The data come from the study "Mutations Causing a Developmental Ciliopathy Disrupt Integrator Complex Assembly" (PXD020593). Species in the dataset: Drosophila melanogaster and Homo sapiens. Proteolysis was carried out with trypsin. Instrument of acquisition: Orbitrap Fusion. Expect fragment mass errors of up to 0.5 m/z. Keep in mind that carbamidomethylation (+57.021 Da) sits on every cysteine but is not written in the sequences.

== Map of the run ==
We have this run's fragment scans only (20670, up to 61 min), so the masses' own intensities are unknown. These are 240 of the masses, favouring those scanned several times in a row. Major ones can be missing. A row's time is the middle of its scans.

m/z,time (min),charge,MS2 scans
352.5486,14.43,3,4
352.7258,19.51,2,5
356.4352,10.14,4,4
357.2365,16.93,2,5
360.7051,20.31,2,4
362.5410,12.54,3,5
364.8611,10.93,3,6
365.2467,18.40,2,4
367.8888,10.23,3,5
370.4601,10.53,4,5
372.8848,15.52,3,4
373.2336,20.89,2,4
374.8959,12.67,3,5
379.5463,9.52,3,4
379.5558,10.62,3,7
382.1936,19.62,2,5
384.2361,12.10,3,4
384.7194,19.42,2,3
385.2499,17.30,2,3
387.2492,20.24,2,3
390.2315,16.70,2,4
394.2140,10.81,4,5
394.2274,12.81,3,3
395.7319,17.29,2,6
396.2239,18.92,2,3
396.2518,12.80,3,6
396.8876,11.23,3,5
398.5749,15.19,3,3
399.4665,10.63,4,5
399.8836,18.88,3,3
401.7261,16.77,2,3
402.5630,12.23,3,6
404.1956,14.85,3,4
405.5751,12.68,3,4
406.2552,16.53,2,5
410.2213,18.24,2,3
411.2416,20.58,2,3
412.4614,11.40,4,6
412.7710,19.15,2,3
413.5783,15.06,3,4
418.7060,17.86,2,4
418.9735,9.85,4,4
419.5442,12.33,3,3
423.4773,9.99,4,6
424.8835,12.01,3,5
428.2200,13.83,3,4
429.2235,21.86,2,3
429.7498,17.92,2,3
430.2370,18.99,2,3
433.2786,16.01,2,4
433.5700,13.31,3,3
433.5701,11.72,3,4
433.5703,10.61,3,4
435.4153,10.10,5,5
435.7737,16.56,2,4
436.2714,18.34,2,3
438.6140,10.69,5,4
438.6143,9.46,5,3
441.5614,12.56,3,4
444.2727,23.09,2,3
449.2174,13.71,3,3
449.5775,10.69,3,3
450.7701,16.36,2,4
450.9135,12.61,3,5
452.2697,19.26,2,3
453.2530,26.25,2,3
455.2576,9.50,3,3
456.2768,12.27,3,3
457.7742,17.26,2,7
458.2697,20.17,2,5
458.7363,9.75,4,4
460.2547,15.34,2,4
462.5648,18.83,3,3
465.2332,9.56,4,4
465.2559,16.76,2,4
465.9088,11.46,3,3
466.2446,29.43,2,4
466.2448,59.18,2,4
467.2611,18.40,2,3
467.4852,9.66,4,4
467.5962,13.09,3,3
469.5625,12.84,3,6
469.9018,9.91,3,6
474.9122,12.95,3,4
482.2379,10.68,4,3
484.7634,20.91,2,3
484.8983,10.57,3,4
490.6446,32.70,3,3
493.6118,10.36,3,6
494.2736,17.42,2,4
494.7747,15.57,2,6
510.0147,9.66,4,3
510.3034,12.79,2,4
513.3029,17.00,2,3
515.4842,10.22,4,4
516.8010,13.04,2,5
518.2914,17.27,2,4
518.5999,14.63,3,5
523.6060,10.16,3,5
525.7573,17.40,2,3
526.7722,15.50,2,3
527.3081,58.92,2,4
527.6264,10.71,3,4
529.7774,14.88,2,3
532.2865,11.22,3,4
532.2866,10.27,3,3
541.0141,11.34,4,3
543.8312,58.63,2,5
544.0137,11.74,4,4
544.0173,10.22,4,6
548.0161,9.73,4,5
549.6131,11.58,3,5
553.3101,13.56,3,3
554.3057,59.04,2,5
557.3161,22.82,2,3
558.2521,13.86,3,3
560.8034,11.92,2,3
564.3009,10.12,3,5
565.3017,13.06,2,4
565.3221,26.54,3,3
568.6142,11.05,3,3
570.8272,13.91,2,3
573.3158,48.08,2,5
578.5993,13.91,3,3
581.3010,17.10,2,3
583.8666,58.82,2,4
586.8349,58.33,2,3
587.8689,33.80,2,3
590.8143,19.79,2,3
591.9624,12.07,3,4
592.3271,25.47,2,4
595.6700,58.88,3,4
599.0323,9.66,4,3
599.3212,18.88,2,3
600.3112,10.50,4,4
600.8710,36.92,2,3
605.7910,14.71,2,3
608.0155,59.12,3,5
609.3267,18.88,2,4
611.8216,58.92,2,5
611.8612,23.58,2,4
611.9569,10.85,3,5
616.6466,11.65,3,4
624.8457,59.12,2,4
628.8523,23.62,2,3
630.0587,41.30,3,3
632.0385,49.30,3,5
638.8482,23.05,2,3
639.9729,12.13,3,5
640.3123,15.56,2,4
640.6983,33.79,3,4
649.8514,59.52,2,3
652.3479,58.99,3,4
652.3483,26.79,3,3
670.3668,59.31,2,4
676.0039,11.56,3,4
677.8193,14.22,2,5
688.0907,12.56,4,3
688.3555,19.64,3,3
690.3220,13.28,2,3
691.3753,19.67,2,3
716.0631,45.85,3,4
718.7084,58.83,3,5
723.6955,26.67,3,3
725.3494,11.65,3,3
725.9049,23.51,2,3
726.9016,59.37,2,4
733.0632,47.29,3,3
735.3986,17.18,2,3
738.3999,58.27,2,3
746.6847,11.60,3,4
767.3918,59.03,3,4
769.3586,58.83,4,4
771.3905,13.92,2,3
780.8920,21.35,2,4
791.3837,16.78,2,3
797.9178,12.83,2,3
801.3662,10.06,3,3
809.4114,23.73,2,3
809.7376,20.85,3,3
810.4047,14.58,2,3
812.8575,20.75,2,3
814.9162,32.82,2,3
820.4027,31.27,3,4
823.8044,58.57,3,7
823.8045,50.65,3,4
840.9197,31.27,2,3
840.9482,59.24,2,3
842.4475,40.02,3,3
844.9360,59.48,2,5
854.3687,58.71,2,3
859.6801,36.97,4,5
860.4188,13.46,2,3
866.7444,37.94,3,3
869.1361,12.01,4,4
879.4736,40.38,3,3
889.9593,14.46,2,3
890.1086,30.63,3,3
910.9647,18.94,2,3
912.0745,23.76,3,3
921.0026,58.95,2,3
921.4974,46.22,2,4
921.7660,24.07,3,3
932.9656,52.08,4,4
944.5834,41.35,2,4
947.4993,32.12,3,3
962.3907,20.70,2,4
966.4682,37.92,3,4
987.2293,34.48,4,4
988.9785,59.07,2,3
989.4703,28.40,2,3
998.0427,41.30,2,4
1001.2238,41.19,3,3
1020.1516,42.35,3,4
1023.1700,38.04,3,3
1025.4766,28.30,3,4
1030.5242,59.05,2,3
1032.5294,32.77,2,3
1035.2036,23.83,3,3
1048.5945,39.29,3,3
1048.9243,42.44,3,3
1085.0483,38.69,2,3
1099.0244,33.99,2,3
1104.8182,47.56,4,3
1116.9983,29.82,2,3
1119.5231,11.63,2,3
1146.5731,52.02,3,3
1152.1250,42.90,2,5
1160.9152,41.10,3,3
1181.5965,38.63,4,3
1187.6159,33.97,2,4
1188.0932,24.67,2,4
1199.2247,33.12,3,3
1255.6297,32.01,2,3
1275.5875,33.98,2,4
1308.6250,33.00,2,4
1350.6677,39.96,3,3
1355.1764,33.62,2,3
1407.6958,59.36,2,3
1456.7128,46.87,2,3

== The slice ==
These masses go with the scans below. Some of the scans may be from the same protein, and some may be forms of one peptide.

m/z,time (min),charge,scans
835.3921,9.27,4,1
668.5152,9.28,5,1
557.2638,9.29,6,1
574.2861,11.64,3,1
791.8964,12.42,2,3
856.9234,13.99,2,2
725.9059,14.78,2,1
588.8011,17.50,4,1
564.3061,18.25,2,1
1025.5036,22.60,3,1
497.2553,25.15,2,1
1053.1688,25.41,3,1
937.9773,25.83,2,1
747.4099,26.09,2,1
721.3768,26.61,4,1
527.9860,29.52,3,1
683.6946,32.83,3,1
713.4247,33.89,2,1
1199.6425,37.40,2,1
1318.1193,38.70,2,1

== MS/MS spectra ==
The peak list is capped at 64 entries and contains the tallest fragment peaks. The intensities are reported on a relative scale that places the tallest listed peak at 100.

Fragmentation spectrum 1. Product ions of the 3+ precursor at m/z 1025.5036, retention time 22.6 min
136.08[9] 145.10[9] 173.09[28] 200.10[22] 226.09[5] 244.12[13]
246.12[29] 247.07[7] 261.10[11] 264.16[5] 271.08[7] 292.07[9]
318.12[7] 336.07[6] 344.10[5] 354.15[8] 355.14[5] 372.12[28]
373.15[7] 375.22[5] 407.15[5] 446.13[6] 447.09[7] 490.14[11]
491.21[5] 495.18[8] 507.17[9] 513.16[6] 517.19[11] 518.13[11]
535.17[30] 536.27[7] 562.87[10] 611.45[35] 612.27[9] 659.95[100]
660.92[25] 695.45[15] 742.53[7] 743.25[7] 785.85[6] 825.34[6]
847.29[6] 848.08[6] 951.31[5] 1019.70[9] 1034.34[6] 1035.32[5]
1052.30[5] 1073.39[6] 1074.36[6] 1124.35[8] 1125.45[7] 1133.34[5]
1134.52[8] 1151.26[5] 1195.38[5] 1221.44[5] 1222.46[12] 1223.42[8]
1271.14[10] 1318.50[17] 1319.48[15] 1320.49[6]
Candidates:
* TAAQYPGTGTVFYQTVAPPPTTQHQADAR - 90%
What each peak is:
m/z 136.08: immonium Y
m/z 145.10: a2+
m/z 173.09: b2+
m/z 226.09: b3-H2O+
m/z 244.12: b3+
m/z 246.12: y2+
m/z 354.15: b4-H2O+
m/z 372.12: b4+
m/z 373.15: b4+ isotope
m/z 507.17: a5+
m/z 517.19: b5-H2O+
m/z 518.13: b5-NH3+
m/z 535.17: b5+
m/z 536.27: b5+ isotope
m/z 562.87: y10++
m/z 611.45: y11++
m/z 659.95: y12++
m/z 695.45: y13++
m/z 825.34: y7+
m/z 847.29: b9+
m/z 1019.70: parent-H2O+++
m/z 1124.35: y10+
m/z 1221.44: y11+
m/z 1222.46: y23++
m/z 1318.50: y12+
m/z 1319.48: y12+ isotope

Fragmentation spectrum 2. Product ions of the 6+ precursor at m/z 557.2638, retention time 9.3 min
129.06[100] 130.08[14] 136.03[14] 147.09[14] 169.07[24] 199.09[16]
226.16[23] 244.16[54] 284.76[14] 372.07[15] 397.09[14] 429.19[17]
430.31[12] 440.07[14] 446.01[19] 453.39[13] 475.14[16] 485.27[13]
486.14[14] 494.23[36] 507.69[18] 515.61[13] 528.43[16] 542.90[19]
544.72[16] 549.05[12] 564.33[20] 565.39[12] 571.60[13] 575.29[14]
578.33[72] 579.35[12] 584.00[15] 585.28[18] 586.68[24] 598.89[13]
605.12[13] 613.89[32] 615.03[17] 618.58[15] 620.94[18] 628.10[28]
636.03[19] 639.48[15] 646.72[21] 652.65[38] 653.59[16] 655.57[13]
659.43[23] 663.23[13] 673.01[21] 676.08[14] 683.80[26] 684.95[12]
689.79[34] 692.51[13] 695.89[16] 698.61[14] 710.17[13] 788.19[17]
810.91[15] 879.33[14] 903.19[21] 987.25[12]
Candidates:
* KPESCGEKAPAVEPTHSTDASQKDDDEGKPK - 99%
What each peak is:
m/z 129.06: y1-H2O+
m/z 147.09: y1+
m/z 226.16: b2+ or y2-H2O+
m/z 244.16: y2+
m/z 372.07: y3+
m/z 429.19: y4+
m/z 494.23: b9++
m/z 542.90: b10++
m/z 578.33: b11++
m/z 652.65: y18+++
m/z 659.43: y12++ or b6+
m/z 788.19: y7+ or b7+
m/z 810.91: y15++
m/z 879.33: y16++
m/z 903.19: y8+ or b17++
m/z 987.25: b9+

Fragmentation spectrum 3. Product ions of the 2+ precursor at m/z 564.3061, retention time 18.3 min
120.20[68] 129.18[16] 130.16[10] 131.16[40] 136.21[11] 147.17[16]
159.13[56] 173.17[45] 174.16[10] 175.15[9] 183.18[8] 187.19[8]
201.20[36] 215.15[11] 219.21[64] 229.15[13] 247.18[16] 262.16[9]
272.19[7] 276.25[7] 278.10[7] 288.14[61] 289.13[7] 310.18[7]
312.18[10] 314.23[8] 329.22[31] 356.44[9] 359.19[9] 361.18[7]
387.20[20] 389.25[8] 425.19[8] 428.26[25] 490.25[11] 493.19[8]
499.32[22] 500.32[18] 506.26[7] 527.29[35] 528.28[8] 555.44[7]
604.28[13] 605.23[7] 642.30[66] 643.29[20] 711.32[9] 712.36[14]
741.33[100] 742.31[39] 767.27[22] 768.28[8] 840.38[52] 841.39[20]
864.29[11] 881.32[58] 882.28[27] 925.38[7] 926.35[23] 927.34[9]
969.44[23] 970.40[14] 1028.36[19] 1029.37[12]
Candidates:
* SAEVVDVVGPR - 99%
What each peak is:
m/z 131.16: a2+
m/z 159.13: b2+
m/z 175.15: y1+
m/z 272.19: y2+
m/z 288.14: b3+
m/z 312.18: y3-NH3+
m/z 329.22: y3+
m/z 359.19: a4+
m/z 387.20: b4+
m/z 428.26: y4+
m/z 527.29: y5+
m/z 528.28: y5+ isotope
m/z 555.44: parent-H2O++
m/z 642.30: y6+
m/z 643.29: y6+ isotope
m/z 741.33: y7+
m/z 742.31: y7+ isotope
m/z 840.38: y8+
m/z 841.39: y8+ isotope
m/z 969.44: y9+
m/z 970.40: y9+ isotope

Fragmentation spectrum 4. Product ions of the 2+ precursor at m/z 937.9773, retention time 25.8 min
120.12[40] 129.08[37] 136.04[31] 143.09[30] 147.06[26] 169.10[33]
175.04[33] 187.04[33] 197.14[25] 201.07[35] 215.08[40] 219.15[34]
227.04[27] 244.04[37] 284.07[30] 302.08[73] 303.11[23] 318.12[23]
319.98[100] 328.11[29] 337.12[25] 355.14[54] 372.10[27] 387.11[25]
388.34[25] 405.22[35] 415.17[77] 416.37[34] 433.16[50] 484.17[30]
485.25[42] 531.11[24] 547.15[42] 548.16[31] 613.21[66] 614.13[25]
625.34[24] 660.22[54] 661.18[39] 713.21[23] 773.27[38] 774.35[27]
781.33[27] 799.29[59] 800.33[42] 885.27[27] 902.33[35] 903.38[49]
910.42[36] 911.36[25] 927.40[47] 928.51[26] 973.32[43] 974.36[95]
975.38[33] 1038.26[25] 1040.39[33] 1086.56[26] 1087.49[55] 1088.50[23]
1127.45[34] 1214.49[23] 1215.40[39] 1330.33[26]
Candidates:
* FATIIDSSLQSVEEHAK - 99%
What each peak is:
m/z 129.08: y1-H2O+
m/z 147.06: y1+
m/z 201.07: b2-H2O+
m/z 219.15: b2+
m/z 302.08: b3-H2O+
m/z 319.98: b3+
m/z 337.12: y3-H2O+
m/z 355.14: y3+
m/z 415.17: b4-H2O+
m/z 433.16: b4+
m/z 484.17: y4+
m/z 613.21: y5+
m/z 614.13: y5+ isotope
m/z 781.33: y7-H2O+
m/z 799.29: y7+
m/z 927.40: y8+
m/z 928.51: y8+ isotope
m/z 1040.39: y9+
m/z 1127.45: y10+
m/z 1214.49: y11+

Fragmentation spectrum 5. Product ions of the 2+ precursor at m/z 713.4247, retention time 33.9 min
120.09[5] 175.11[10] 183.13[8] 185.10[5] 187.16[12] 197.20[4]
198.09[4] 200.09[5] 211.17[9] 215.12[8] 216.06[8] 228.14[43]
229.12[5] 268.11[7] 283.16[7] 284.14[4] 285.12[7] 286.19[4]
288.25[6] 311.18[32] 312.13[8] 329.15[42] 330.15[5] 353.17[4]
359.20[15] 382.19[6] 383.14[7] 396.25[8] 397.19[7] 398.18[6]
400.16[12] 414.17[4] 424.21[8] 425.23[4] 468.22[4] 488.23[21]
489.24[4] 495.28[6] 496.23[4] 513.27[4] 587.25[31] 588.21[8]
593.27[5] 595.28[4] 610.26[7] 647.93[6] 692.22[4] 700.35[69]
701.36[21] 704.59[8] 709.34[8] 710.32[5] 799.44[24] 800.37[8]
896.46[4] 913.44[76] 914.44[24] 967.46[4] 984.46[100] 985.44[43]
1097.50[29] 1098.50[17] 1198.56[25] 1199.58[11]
Candidates:
* LNTLANVLVEALR - 99%
What each peak is:
m/z 175.11: y1+
m/z 200.09: a2+
m/z 211.17: b2-NH3+
m/z 228.14: b2+
m/z 288.25: y2+
m/z 311.18: b3-H2O+
m/z 329.15: b3+
m/z 359.20: y3+
m/z 400.16: y7++
m/z 414.17: a4+
m/z 424.21: b4-H2O+
m/z 488.23: y4+
m/z 489.24: y4+ isotope
m/z 495.28: b5-H2O+
m/z 513.27: b5+
m/z 587.25: y5+
m/z 588.21: y5+ isotope
m/z 610.26: b6-NH3+
m/z 700.35: y6+
m/z 701.36: y6+ isotope
m/z 709.34: b7-NH3+
m/z 799.44: y7+
m/z 800.37: y7+ isotope
m/z 896.46: y8-NH3+
m/z 913.44: y8+
m/z 914.44: y8+ isotope
m/z 967.46: y9-NH3+
m/z 984.46: y9+
m/z 985.44: y9+ isotope
m/z 1097.50: y10+
m/z 1098.50: y10+ isotope
m/z 1198.56: y11+
m/z 1199.58: y11+ isotope

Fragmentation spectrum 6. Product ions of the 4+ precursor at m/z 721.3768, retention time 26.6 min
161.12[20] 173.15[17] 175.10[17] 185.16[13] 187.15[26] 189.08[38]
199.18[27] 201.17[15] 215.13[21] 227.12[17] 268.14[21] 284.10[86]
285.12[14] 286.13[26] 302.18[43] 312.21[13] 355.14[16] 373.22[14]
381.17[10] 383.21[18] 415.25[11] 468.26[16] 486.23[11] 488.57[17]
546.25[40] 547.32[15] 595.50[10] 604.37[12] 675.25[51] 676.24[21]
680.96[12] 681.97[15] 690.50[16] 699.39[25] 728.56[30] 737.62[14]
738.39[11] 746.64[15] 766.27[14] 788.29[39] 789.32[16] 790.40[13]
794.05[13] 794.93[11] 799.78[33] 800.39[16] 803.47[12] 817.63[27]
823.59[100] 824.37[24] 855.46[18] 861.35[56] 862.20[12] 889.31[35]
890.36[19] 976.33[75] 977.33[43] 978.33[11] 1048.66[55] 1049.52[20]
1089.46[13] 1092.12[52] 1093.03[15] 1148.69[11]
Candidates:
* TSIIATISPGHKDIEETLSTLEYAHR - 99%
What each peak is:
m/z 161.12: a2+
m/z 175.10: y1+
m/z 189.08: b2+
m/z 284.10: b3-H2O+
m/z 302.18: b3+
m/z 312.21: y2+
m/z 383.21: y3+
m/z 415.25: b4+
m/z 468.26: b5-H2O+
m/z 486.23: b5+
m/z 546.25: y4+
m/z 547.32: y4+ isotope
m/z 675.25: y5+
m/z 676.24: y5+ isotope
m/z 699.39: y18+++ or b20+++
m/z 728.56: y19+++
m/z 766.27: y20+++
m/z 788.29: y6+
m/z 789.32: y6+ isotope
m/z 799.78: y21+++
m/z 823.59: y22+++
m/z 861.35: y23+++
m/z 889.31: y7+
m/z 890.36: y7+ isotope
m/z 976.33: y8+
m/z 977.33: y8+ isotope
m/z 1048.66: y18++
m/z 1089.46: y9+
m/z 1092.12: y19++
m/z 1148.69: y20++

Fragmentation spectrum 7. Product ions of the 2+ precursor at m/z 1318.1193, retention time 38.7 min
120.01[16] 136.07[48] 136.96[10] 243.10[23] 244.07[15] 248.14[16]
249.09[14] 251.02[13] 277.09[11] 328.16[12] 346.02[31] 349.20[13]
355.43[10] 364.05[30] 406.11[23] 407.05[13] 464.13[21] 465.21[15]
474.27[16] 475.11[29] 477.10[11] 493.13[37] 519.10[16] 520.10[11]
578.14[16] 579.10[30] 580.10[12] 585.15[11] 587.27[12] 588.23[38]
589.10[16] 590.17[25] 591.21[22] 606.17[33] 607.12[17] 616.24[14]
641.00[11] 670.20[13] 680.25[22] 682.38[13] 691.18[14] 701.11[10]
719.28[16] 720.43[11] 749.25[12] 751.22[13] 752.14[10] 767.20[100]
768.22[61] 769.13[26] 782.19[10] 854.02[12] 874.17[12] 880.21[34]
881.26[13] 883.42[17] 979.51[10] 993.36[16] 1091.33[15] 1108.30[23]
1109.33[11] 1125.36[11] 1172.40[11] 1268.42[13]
Candidates:
* ISYLELYNEELCDLLSTDDTTK - 99%
What each peak is:
m/z 136.07: immonium Y
m/z 248.14: y2+
m/z 346.02: b3-H2O+
m/z 349.20: y3+
m/z 364.05: b3+
m/z 464.13: y4+
m/z 477.10: b4+
m/z 578.14: a5+
m/z 579.10: y5+
m/z 580.10: y5+ isotope
m/z 588.23: b5-H2O+
m/z 589.10: b5-H2O+ isotope
m/z 606.17: b5+
m/z 607.12: b5+ isotope
m/z 680.25: y6+
m/z 691.18: y12++ or a6+
m/z 719.28: b6+
m/z 749.25: y7-H2O+
m/z 767.20: y7+
m/z 768.22: y7+ isotope
m/z 880.21: y8+
m/z 881.26: y8+ isotope
m/z 993.36: y9+
m/z 1108.30: b9-NH3+ or y10+
m/z 1125.36: b9+
m/z 1268.42: y11+

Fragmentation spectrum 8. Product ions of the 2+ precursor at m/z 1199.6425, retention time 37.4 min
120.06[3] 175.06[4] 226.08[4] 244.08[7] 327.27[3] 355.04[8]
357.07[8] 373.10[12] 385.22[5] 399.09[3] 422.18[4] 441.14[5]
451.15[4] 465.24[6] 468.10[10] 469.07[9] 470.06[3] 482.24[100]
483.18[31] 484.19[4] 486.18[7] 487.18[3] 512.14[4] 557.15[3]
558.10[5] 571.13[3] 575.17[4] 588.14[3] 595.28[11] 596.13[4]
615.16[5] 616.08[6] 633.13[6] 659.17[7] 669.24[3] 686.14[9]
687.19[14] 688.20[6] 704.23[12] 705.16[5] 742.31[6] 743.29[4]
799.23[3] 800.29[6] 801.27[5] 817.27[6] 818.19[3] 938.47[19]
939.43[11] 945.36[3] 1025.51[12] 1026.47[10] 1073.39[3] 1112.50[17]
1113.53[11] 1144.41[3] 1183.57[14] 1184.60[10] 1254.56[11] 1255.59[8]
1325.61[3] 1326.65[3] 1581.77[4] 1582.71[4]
Candidates:
* ENELFAIQQAAASSPVFLPPLR - 99%
What each peak is:
m/z 120.06: immonium F
m/z 175.06: y1+
m/z 226.08: b2-H2O+
m/z 244.08: b2+
m/z 355.04: b3-H2O+
m/z 373.10: b3+
m/z 385.22: y3+
m/z 465.24: y4-NH3+
m/z 468.10: b4-H2O+
m/z 482.24: y4+
m/z 483.18: y4+ isotope
m/z 486.18: b4+
m/z 487.18: b4+ isotope
m/z 595.28: y5+
m/z 596.13: y5+ isotope
m/z 615.16: b5-H2O+
m/z 616.08: b5-NH3+
m/z 633.13: b5+
m/z 686.14: b6-H2O+
m/z 687.19: b6-NH3+
m/z 688.20: b6-NH3+ isotope
m/z 704.23: b6+
m/z 705.16: b6+ isotope
m/z 742.31: y6+
m/z 799.23: b7-H2O+
m/z 800.29: b7-NH3+
m/z 817.27: b7+
m/z 818.19: b7+ isotope
m/z 938.47: y8+
m/z 939.43: y8+ isotope
m/z 945.36: b8+
m/z 1025.51: y9+
m/z 1026.47: y9+ isotope
m/z 1073.39: b9+
m/z 1112.50: y10+
m/z 1113.53: y10+ isotope
m/z 1144.41: b10+
m/z 1183.57: y11+
m/z 1184.60: y11+ isotope
m/z 1254.56: y12+
m/z 1255.59: y12+ isotope
m/z 1325.61: y13+
m/z 1581.77: y15+
m/z 1582.71: y15+ isotope

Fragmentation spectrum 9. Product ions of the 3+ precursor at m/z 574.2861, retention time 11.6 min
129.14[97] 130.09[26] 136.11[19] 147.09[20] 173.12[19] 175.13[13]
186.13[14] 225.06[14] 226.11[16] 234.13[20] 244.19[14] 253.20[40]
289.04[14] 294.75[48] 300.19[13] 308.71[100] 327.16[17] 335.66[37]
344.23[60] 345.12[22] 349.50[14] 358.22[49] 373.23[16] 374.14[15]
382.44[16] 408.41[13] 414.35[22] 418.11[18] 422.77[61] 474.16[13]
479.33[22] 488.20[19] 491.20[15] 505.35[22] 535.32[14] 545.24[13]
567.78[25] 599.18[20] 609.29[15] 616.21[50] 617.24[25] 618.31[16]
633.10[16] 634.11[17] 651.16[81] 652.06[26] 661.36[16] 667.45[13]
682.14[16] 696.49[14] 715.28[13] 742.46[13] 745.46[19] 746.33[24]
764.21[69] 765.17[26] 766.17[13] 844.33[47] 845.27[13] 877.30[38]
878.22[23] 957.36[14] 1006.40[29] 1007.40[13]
Candidates:
* VHHNQVEIICQESK - 99%
What each peak is:
m/z 147.09: y1+
m/z 234.13: y2+
m/z 308.71: b5++
m/z 358.22: b6++
m/z 422.77: b7++
m/z 474.16: y4-NH3+
m/z 479.33: b8++
m/z 488.20: b4+
m/z 491.20: y4+
m/z 599.18: b5-NH3+
m/z 616.21: b5+
m/z 634.11: y5-NH3+
m/z 651.16: y5+
m/z 652.06: y5+ isotope
m/z 715.28: b6+
m/z 764.21: y6+
m/z 765.17: y6+ isotope
m/z 844.33: b7+
m/z 845.27: b7+ isotope
m/z 877.30: y7+
m/z 878.22: y7+ isotope
m/z 957.36: b8+
m/z 1006.40: y8+
m/z 1007.40: y8+ isotope

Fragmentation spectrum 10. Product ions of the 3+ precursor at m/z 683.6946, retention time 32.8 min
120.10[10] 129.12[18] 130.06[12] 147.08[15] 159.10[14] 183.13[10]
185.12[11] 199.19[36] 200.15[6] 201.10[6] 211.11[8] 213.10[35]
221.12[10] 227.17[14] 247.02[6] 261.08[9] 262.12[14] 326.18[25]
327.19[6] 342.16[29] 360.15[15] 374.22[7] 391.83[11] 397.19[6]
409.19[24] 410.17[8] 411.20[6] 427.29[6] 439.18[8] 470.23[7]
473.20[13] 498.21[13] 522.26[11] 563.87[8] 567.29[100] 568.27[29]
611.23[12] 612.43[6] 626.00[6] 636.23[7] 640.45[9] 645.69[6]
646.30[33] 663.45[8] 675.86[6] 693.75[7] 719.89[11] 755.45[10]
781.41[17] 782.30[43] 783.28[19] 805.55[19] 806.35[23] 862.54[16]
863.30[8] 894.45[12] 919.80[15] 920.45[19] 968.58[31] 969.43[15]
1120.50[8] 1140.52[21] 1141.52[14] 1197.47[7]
Candidates:
* IPDITAIKDNWPYIFDK - 99%
What each peak is:
m/z 120.10: immonium F
m/z 129.12: y1-H2O+
m/z 147.08: y1+
m/z 159.10: immonium W
m/z 183.13: a2+
m/z 211.11: b2+
m/z 262.12: y2+
m/z 326.18: b3+
m/z 391.83: y6++
m/z 409.19: y3+
m/z 410.17: y3+ isotope
m/z 439.18: b4+
m/z 522.26: y4+
m/z 611.23: b6+
m/z 646.30: y16+++
m/z 663.45: y10++
m/z 719.89: y11++
m/z 755.45: y12++ or b13-H2O++
m/z 782.30: y6+
m/z 783.28: y6+ isotope
m/z 806.35: y13++
m/z 862.54: y14++
m/z 894.45: b15++
m/z 920.45: y15++
m/z 968.58: y16++ or y7+
m/z 1197.47: y9+

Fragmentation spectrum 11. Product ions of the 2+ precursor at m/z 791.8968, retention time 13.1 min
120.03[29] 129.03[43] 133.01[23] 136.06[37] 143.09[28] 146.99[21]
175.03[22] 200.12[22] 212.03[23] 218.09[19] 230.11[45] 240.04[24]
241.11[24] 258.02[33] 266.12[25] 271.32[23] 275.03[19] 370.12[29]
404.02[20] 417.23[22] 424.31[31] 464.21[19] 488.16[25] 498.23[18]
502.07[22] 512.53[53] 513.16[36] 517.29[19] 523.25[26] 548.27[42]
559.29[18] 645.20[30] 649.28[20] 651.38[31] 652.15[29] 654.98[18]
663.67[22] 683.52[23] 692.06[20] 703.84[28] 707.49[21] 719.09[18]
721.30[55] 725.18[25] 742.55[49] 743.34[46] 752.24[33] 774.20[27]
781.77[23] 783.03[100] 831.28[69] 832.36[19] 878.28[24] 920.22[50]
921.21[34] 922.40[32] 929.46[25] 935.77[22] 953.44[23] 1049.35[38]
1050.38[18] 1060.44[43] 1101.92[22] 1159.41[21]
Candidates:
* PPASAVNN(deam)SNAAAQAAK - 65%
* PPASAVNNSN(deam)AAAQAAK - 15%
* PPASAVN(deam)NSNAAAQAAK - 15%
The peaks do not settle the modification site.
What each peak is (best match):
m/z 129.03: y1-H2O+
m/z 146.99: y1+
m/z 200.12: y2-H2O+
m/z 218.09: y2+
m/z 266.12: b3+
m/z 417.23: y4+
m/z 424.31: b5+
m/z 488.16: y5+
m/z 523.25: b6+
m/z 559.29: y6+
m/z 752.24: b8+
m/z 783.03: parent-H2O++
m/z 831.28: y9+
m/z 832.36: y9+ isotope
m/z 953.44: b10+
m/z 1060.44: y11+
m/z 1159.41: y12+

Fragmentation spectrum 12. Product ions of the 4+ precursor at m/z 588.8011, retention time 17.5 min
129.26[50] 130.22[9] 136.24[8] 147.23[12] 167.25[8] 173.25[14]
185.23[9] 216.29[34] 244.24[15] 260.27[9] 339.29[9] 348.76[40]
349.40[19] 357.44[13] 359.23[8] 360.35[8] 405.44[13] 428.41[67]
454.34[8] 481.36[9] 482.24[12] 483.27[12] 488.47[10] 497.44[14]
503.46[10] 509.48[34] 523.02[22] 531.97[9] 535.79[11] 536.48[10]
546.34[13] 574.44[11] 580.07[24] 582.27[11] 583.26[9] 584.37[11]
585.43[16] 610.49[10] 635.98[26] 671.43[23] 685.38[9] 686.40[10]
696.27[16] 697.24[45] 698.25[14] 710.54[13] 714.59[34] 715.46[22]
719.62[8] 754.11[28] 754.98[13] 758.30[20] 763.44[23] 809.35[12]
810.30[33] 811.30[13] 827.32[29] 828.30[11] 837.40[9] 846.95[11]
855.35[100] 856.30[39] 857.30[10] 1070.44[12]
Candidates:
* QAYHVDLPSATVSKPPDSQSPK - 99%
What each peak is:
m/z 244.24: y2+
m/z 428.41: y8++
m/z 509.48: y15+++
m/z 535.79: y10++
m/z 546.34: y5+
m/z 585.43: y11++ or y17+++
m/z 635.98: y12++
m/z 671.43: y13++
m/z 685.38: b13++
m/z 696.27: b6-H2O+
m/z 697.24: b6-NH3+
m/z 698.25: b6-NH3+ isotope
m/z 714.59: y14++
m/z 758.30: y7+
m/z 763.44: y15++
m/z 809.35: b7-H2O+
m/z 810.30: b7-NH3+
m/z 811.30: b7-NH3+ isotope
m/z 827.32: b7+
m/z 828.30: b7+ isotope
m/z 837.40: y8-H2O+ or b16-H2O++
m/z 855.35: y8+
m/z 856.30: y8+ isotope
m/z 1070.44: y10+

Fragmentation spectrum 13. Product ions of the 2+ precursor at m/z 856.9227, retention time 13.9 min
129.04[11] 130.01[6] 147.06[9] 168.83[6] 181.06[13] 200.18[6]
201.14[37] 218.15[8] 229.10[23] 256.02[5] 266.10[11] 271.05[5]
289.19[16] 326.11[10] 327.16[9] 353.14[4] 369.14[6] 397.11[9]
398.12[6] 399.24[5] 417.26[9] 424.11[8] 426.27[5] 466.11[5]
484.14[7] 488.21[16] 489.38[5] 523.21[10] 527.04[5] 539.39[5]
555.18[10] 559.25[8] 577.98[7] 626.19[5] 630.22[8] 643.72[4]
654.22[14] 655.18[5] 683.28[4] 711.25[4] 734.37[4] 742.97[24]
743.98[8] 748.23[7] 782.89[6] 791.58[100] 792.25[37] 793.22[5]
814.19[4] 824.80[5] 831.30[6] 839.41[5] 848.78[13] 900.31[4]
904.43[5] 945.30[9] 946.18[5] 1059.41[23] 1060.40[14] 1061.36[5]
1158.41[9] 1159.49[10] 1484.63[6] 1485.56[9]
Candidates:
* MPPASAVNNSNAAAQAAK - 99%
What each peak is:
m/z 129.04: y1-H2O+
m/z 147.06: y1+
m/z 201.14: a2+
m/z 218.15: y2+
m/z 229.10: b2+
m/z 271.05: y3-H2O+
m/z 289.19: y3+
m/z 326.11: b3+
m/z 369.14: a4+
m/z 397.11: b4+
m/z 417.26: y4+
m/z 466.11: b5-H2O+
m/z 484.14: b5+
m/z 488.21: y5+
m/z 489.38: y5+ isotope
m/z 555.18: b6+
m/z 559.25: y6+
m/z 626.19: a7+
m/z 630.22: y7+
m/z 654.22: b7+
m/z 655.18: b7+ isotope
m/z 742.97: y16++
m/z 791.58: y17++
m/z 831.30: y9+
m/z 945.30: y10+
m/z 946.18: y10+ isotope
m/z 1059.41: y11+
m/z 1060.40: y11+ isotope
m/z 1158.41: y12+
m/z 1484.63: y16+

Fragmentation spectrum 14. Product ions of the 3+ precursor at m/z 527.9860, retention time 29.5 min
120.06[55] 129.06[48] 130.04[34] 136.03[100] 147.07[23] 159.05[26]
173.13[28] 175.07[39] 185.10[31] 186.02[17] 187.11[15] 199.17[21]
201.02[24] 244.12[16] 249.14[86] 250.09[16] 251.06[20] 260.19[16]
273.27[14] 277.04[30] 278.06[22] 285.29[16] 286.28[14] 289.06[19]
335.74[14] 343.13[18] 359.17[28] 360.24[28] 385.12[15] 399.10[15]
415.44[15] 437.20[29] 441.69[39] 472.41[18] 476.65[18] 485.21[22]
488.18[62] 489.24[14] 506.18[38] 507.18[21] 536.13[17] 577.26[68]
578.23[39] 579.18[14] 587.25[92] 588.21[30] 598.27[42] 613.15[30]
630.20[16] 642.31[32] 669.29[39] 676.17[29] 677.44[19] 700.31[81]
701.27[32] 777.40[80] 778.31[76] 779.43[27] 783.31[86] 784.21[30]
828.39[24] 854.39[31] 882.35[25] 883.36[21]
Relative to scan 5, this peptide measures about 156.10 Da heavier. Shared peaks include scan 5's y1+, y3+, y4+, y5+ and y6+. Moved by the same mass: scan 5's b3+ to 485.21 (b4+ here), b5+ to 669.29 (b6+ here).
Candidates:
* RLNTLANVLVEALR - 99%
What each peak is:
m/z 129.06: a1+
m/z 175.07: y1+
m/z 359.17: y3+
m/z 441.69: b8++
m/z 485.21: b4+
m/z 488.18: y4+
m/z 489.24: y4+ isotope
m/z 587.25: y5+
m/z 588.21: y5+ isotope
m/z 598.27: b5+
m/z 669.29: b6+
m/z 700.31: y6+
m/z 701.27: y6+ isotope
m/z 783.31: b7+
m/z 784.21: b7+ isotope
m/z 882.35: b8+

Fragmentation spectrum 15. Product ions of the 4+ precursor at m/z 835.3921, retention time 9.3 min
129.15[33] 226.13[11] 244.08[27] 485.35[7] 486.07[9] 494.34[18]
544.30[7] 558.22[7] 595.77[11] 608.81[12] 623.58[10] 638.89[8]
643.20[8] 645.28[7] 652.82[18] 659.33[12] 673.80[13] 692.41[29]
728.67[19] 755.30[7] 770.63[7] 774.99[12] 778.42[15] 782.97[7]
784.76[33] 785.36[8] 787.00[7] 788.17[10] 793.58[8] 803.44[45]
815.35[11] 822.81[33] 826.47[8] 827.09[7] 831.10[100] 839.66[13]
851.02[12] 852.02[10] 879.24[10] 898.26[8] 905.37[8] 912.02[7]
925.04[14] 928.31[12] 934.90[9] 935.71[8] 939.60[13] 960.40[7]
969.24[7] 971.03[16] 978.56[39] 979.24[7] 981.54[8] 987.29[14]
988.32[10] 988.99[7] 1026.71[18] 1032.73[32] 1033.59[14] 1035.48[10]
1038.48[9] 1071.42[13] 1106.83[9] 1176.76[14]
Same neutral mass as scan 2, at another charge and at about the same time. Recurring here: scan 2's b9+, b9++, y2+, y16++ and y18+++.
Candidates:
* KPESCGEKAPAVEPTHSTDASQKDDDEGKPK - 90%
What each peak is:
m/z 129.15: y1-H2O+
m/z 226.13: b2+
m/z 244.08: y2+
m/z 494.34: b9++
m/z 558.22: y5+
m/z 652.82: y18+++
m/z 659.33: b6+
m/z 728.67: y20+++
m/z 784.76: y22+++
m/z 788.17: b7+ or y7+
m/z 831.10: parent-H2O++++
m/z 879.24: y16++
m/z 898.26: b8-H2O+
m/z 971.03: b27+++
m/z 978.56: y18++
m/z 987.29: b9+
m/z 988.32: b9+ isotope
m/z 1032.73: b29+++
m/z 1176.76: y22++

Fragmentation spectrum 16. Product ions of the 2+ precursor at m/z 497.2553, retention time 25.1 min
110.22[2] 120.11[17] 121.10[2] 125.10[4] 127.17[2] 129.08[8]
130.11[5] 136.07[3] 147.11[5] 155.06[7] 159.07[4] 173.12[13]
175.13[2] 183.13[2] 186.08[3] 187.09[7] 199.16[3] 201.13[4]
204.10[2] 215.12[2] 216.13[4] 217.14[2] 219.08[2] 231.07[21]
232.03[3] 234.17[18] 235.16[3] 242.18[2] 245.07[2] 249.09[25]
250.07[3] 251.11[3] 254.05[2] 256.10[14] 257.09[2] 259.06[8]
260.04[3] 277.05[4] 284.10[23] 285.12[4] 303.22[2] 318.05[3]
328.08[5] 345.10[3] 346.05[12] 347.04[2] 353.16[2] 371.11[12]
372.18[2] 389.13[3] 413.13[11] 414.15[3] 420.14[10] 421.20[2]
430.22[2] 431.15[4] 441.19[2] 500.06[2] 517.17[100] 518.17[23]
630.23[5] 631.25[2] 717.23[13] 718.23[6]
Candidates:
* EFSIPWSK - 99%
What each peak is:
m/z 120.11: immonium F
m/z 129.08: y1-H2O+
m/z 147.11: y1+
m/z 159.07: immonium W
m/z 216.13: y2-H2O+
m/z 234.17: y2+
m/z 249.09: a2+
m/z 259.06: b2-H2O+ or y4++
m/z 277.05: b2+
m/z 346.05: b3-H2O+
m/z 420.14: y3+
m/z 421.20: y3+ isotope
m/z 517.17: y4+
m/z 518.17: y4+ isotope
m/z 630.23: y5+
m/z 631.25: y5+ isotope
m/z 717.23: y6+
m/z 718.23: y6+ isotope

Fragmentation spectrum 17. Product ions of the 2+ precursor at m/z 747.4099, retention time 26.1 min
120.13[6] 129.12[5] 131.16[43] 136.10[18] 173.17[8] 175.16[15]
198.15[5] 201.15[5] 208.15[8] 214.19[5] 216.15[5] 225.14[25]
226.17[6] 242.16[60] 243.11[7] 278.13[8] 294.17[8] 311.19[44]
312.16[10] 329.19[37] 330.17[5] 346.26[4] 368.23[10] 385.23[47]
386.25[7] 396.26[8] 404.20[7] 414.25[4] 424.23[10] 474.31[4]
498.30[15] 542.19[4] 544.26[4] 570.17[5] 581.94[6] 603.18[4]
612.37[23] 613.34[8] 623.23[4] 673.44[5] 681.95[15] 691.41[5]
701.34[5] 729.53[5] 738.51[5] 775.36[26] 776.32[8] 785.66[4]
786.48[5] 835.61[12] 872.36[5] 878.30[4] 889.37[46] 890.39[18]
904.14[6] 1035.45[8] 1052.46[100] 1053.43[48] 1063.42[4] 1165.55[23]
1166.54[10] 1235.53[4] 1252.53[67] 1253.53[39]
Candidates:
* LQSIYNYNLPLR - 99%
What each peak is:
m/z 136.10: immonium Y
m/z 175.16: y1+
m/z 214.19: a2+
m/z 225.14: b2-NH3+
m/z 242.16: b2+
m/z 311.19: b3-H2O+
m/z 329.19: b3+
m/z 368.23: y3-NH3+
m/z 385.23: y3+
m/z 386.25: y3+ isotope
m/z 414.25: a4+
m/z 424.23: b4-H2O+
m/z 498.30: y4+
m/z 612.37: y5+
m/z 613.34: y5+ isotope
m/z 681.95: y11-H2O++
m/z 701.34: b6-H2O+
m/z 738.51: parent-H2O++
m/z 775.36: y6+
m/z 776.32: y6+ isotope
m/z 872.36: y7-NH3+
m/z 889.37: y7+
m/z 890.39: y7+ isotope
m/z 1035.45: y8-NH3+
m/z 1052.46: y8+
m/z 1053.43: y8+ isotope
m/z 1165.55: y9+
m/z 1166.54: y9+ isotope
m/z 1235.53: y10-NH3+
m/z 1252.53: y10+
m/z 1253.53: y10+ isotope

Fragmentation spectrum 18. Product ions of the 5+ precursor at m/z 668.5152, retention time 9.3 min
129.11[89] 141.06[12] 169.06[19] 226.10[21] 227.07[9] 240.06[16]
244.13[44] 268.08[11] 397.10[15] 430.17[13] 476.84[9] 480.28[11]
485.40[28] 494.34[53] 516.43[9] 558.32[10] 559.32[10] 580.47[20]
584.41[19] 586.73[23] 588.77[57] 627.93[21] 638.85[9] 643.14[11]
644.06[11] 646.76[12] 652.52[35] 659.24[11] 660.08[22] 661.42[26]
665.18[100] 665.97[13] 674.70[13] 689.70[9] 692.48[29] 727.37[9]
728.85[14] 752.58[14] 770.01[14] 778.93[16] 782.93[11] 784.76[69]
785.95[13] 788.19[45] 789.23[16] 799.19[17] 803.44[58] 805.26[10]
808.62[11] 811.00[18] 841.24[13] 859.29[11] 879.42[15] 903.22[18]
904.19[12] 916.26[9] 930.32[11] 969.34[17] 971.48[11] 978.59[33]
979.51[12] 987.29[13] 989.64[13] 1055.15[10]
The same neutral mass as scan 15, in a different charge state and at about the same time. The peaks in common include scan 15's b9++, y2+, y5+, y16++, y18++, y18+++, y20+++ and y22+++.
Candidates:
* KPESCGEKAPAVEPTHSTDASQKDDDEGKPK - 99%
What each peak is:
m/z 129.11: y1-H2O+
m/z 226.10: b2+ or y2-H2O+
m/z 244.13: y2+
m/z 494.34: b9++
m/z 558.32: y5+
m/z 586.73: y16+++
m/z 627.93: b12++
m/z 652.52: y18+++
m/z 659.24: b6+
m/z 665.18: parent-H2O^5
m/z 692.48: b13++ or b20-H2O+++
m/z 728.85: y20+++
m/z 784.76: y22+++
m/z 788.19: y7+ or b7+
m/z 811.00: y15++
m/z 879.42: y16++
m/z 903.22: y8+
m/z 904.19: y8+ isotope
m/z 916.26: b8+
m/z 930.32: y17++
m/z 969.34: b9-H2O+ or y18-H2O++
m/z 978.59: y18++
m/z 987.29: b9+

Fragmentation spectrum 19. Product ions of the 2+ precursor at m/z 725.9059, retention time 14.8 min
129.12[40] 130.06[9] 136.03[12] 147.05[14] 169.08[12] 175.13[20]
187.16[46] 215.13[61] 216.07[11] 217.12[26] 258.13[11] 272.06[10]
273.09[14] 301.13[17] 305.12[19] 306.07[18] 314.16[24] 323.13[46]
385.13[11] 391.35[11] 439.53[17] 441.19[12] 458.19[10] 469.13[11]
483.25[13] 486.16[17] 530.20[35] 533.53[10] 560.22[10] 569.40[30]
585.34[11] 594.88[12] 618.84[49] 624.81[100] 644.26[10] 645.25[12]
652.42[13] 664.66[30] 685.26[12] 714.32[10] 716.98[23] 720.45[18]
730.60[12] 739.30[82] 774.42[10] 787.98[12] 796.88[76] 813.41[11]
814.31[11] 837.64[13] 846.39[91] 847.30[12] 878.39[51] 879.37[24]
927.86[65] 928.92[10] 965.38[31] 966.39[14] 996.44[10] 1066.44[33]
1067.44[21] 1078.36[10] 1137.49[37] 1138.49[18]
Candidates:
* TLVATSPHQEIVR - 99%
What each peak is:
m/z 175.13: y1+
m/z 187.16: a2+
m/z 215.13: b2+
m/z 314.16: b3+
m/z 385.13: b4+
m/z 391.35: y6++
m/z 458.19: a5+
m/z 483.25: y8++
m/z 486.16: b5+
m/z 569.40: y10++
m/z 618.84: y11++
m/z 644.26: y5+
m/z 716.98: parent-H2O++
m/z 878.39: y7+
m/z 879.37: y7+ isotope
m/z 965.38: y8+
m/z 966.39: y8+ isotope
m/z 1066.44: y9+
m/z 1067.44: y9+ isotope
m/z 1137.49: y10+
m/z 1138.49: y10+ isotope

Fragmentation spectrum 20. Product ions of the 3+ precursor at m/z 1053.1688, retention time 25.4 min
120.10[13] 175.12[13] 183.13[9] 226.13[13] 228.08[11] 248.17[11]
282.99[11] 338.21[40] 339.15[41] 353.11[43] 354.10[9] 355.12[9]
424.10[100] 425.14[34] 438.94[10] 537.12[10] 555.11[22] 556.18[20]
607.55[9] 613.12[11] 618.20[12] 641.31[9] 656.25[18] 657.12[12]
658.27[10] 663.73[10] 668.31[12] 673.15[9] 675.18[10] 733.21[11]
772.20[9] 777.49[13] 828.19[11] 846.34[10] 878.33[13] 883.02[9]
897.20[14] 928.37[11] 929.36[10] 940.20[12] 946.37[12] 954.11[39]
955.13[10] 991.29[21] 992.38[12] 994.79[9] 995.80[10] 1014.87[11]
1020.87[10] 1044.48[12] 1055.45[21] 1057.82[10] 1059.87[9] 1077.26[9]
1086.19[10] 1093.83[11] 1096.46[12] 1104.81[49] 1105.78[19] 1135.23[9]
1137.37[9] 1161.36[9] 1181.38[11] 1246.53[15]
Candidates:
* (pyro)-QQLAMLPGQPGAPSGSGSAQPPPGQQMHYTR - 90%
What each peak is:
m/z 175.12: y1+
m/z 353.11: b3+
m/z 354.10: b3+ isotope
m/z 424.10: b4+
m/z 425.14: b4+ isotope
m/z 537.12: b5-H2O+
m/z 555.11: b5+
m/z 668.31: b6+
m/z 828.19: y15++
m/z 946.37: y7-NH3+
m/z 1020.87: b22++
m/z 1104.81: y22++

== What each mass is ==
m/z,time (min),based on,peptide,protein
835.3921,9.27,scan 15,KPESCGEKAPAVEPTHSTDASQKDDDEGKPK,anon-21Cb
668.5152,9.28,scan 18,KPESCGEKAPAVEPTHSTDASQKDDDEGKPK,anon-21Cb
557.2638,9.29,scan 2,KPESCGEKAPAVEPTHSTDASQKDDDEGKPK,anon-21Cb
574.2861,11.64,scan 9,VHHNQVEIICQESK,Klp61F
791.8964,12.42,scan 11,PPASAVNN(deam)SNAAAQAAK (site uncertain),LD41464p (Q7JQT8)
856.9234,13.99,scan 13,MPPASAVNNSNAAAQAAK,LD41464p (Q7JQT8)
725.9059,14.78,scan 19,TLVATSPHQEIVR,Klp61F
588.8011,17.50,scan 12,QAYHVDLPSATVSKPPDSQSPK,LD41464p (Q7JQT8)
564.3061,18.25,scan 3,SAEVVDVVGPR,Klp61F
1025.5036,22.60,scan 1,TAAQYPGTGTVFYQTVAPPPTTQHQADAR,LD41464p (Q7JQT8)
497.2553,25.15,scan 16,EFSIPWSK,anon-21Cb
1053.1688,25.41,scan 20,(pyro)-QQLAMLPGQPGAPSGSGSAQPPPGQQMHYTR,LD41464p (Q7JQT8)
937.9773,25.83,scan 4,FATIIDSSLQSVEEHAK,Klp61F
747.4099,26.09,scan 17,LQSIYNYNLPLR,LD41464p (Q7JQT8)
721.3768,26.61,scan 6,TSIIATISPGHKDIEETLSTLEYAHR,Klp61F
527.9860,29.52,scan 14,RLNTLANVLVEALR,anon-21Cb
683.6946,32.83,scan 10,IPDITAIKDNWPYIFDK,anon-21Cb
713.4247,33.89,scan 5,LNTLANVLVEALR,anon-21Cb
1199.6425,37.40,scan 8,ENELFAIQQAAASSPVFLPPLR,LD41464p (Q7JQT8)
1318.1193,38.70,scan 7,ISYLELYNEELCDLLSTDDTTK,Klp61F

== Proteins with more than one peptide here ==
- Scans 1, 8, 11, 12, 13, 17 and 20: 7 peptides of LD41464p (Dmel\CG17002, Q7JQT8). These scans cover residues 1-18, 112-133, 196-258 and 388-418 of its 421 residues.
- Scans 2, 5, 10, 14, 15, 16 and 18: 5 peptides of IP13529p (anon-21Cb, Q9VPM7). These scans cover residues 52-82, 223-230, 248-261 and 399-415 of its 610 residues.
- Scans 3, 4, 6, 7, 9 and 19: 6 peptides of Kinesin-like protein Klp61F (Klp61F, P46863). These scans cover residues 38-48, 156-177, 327-352, 669-685, 835-848 and 944-956 of its 1066 residues.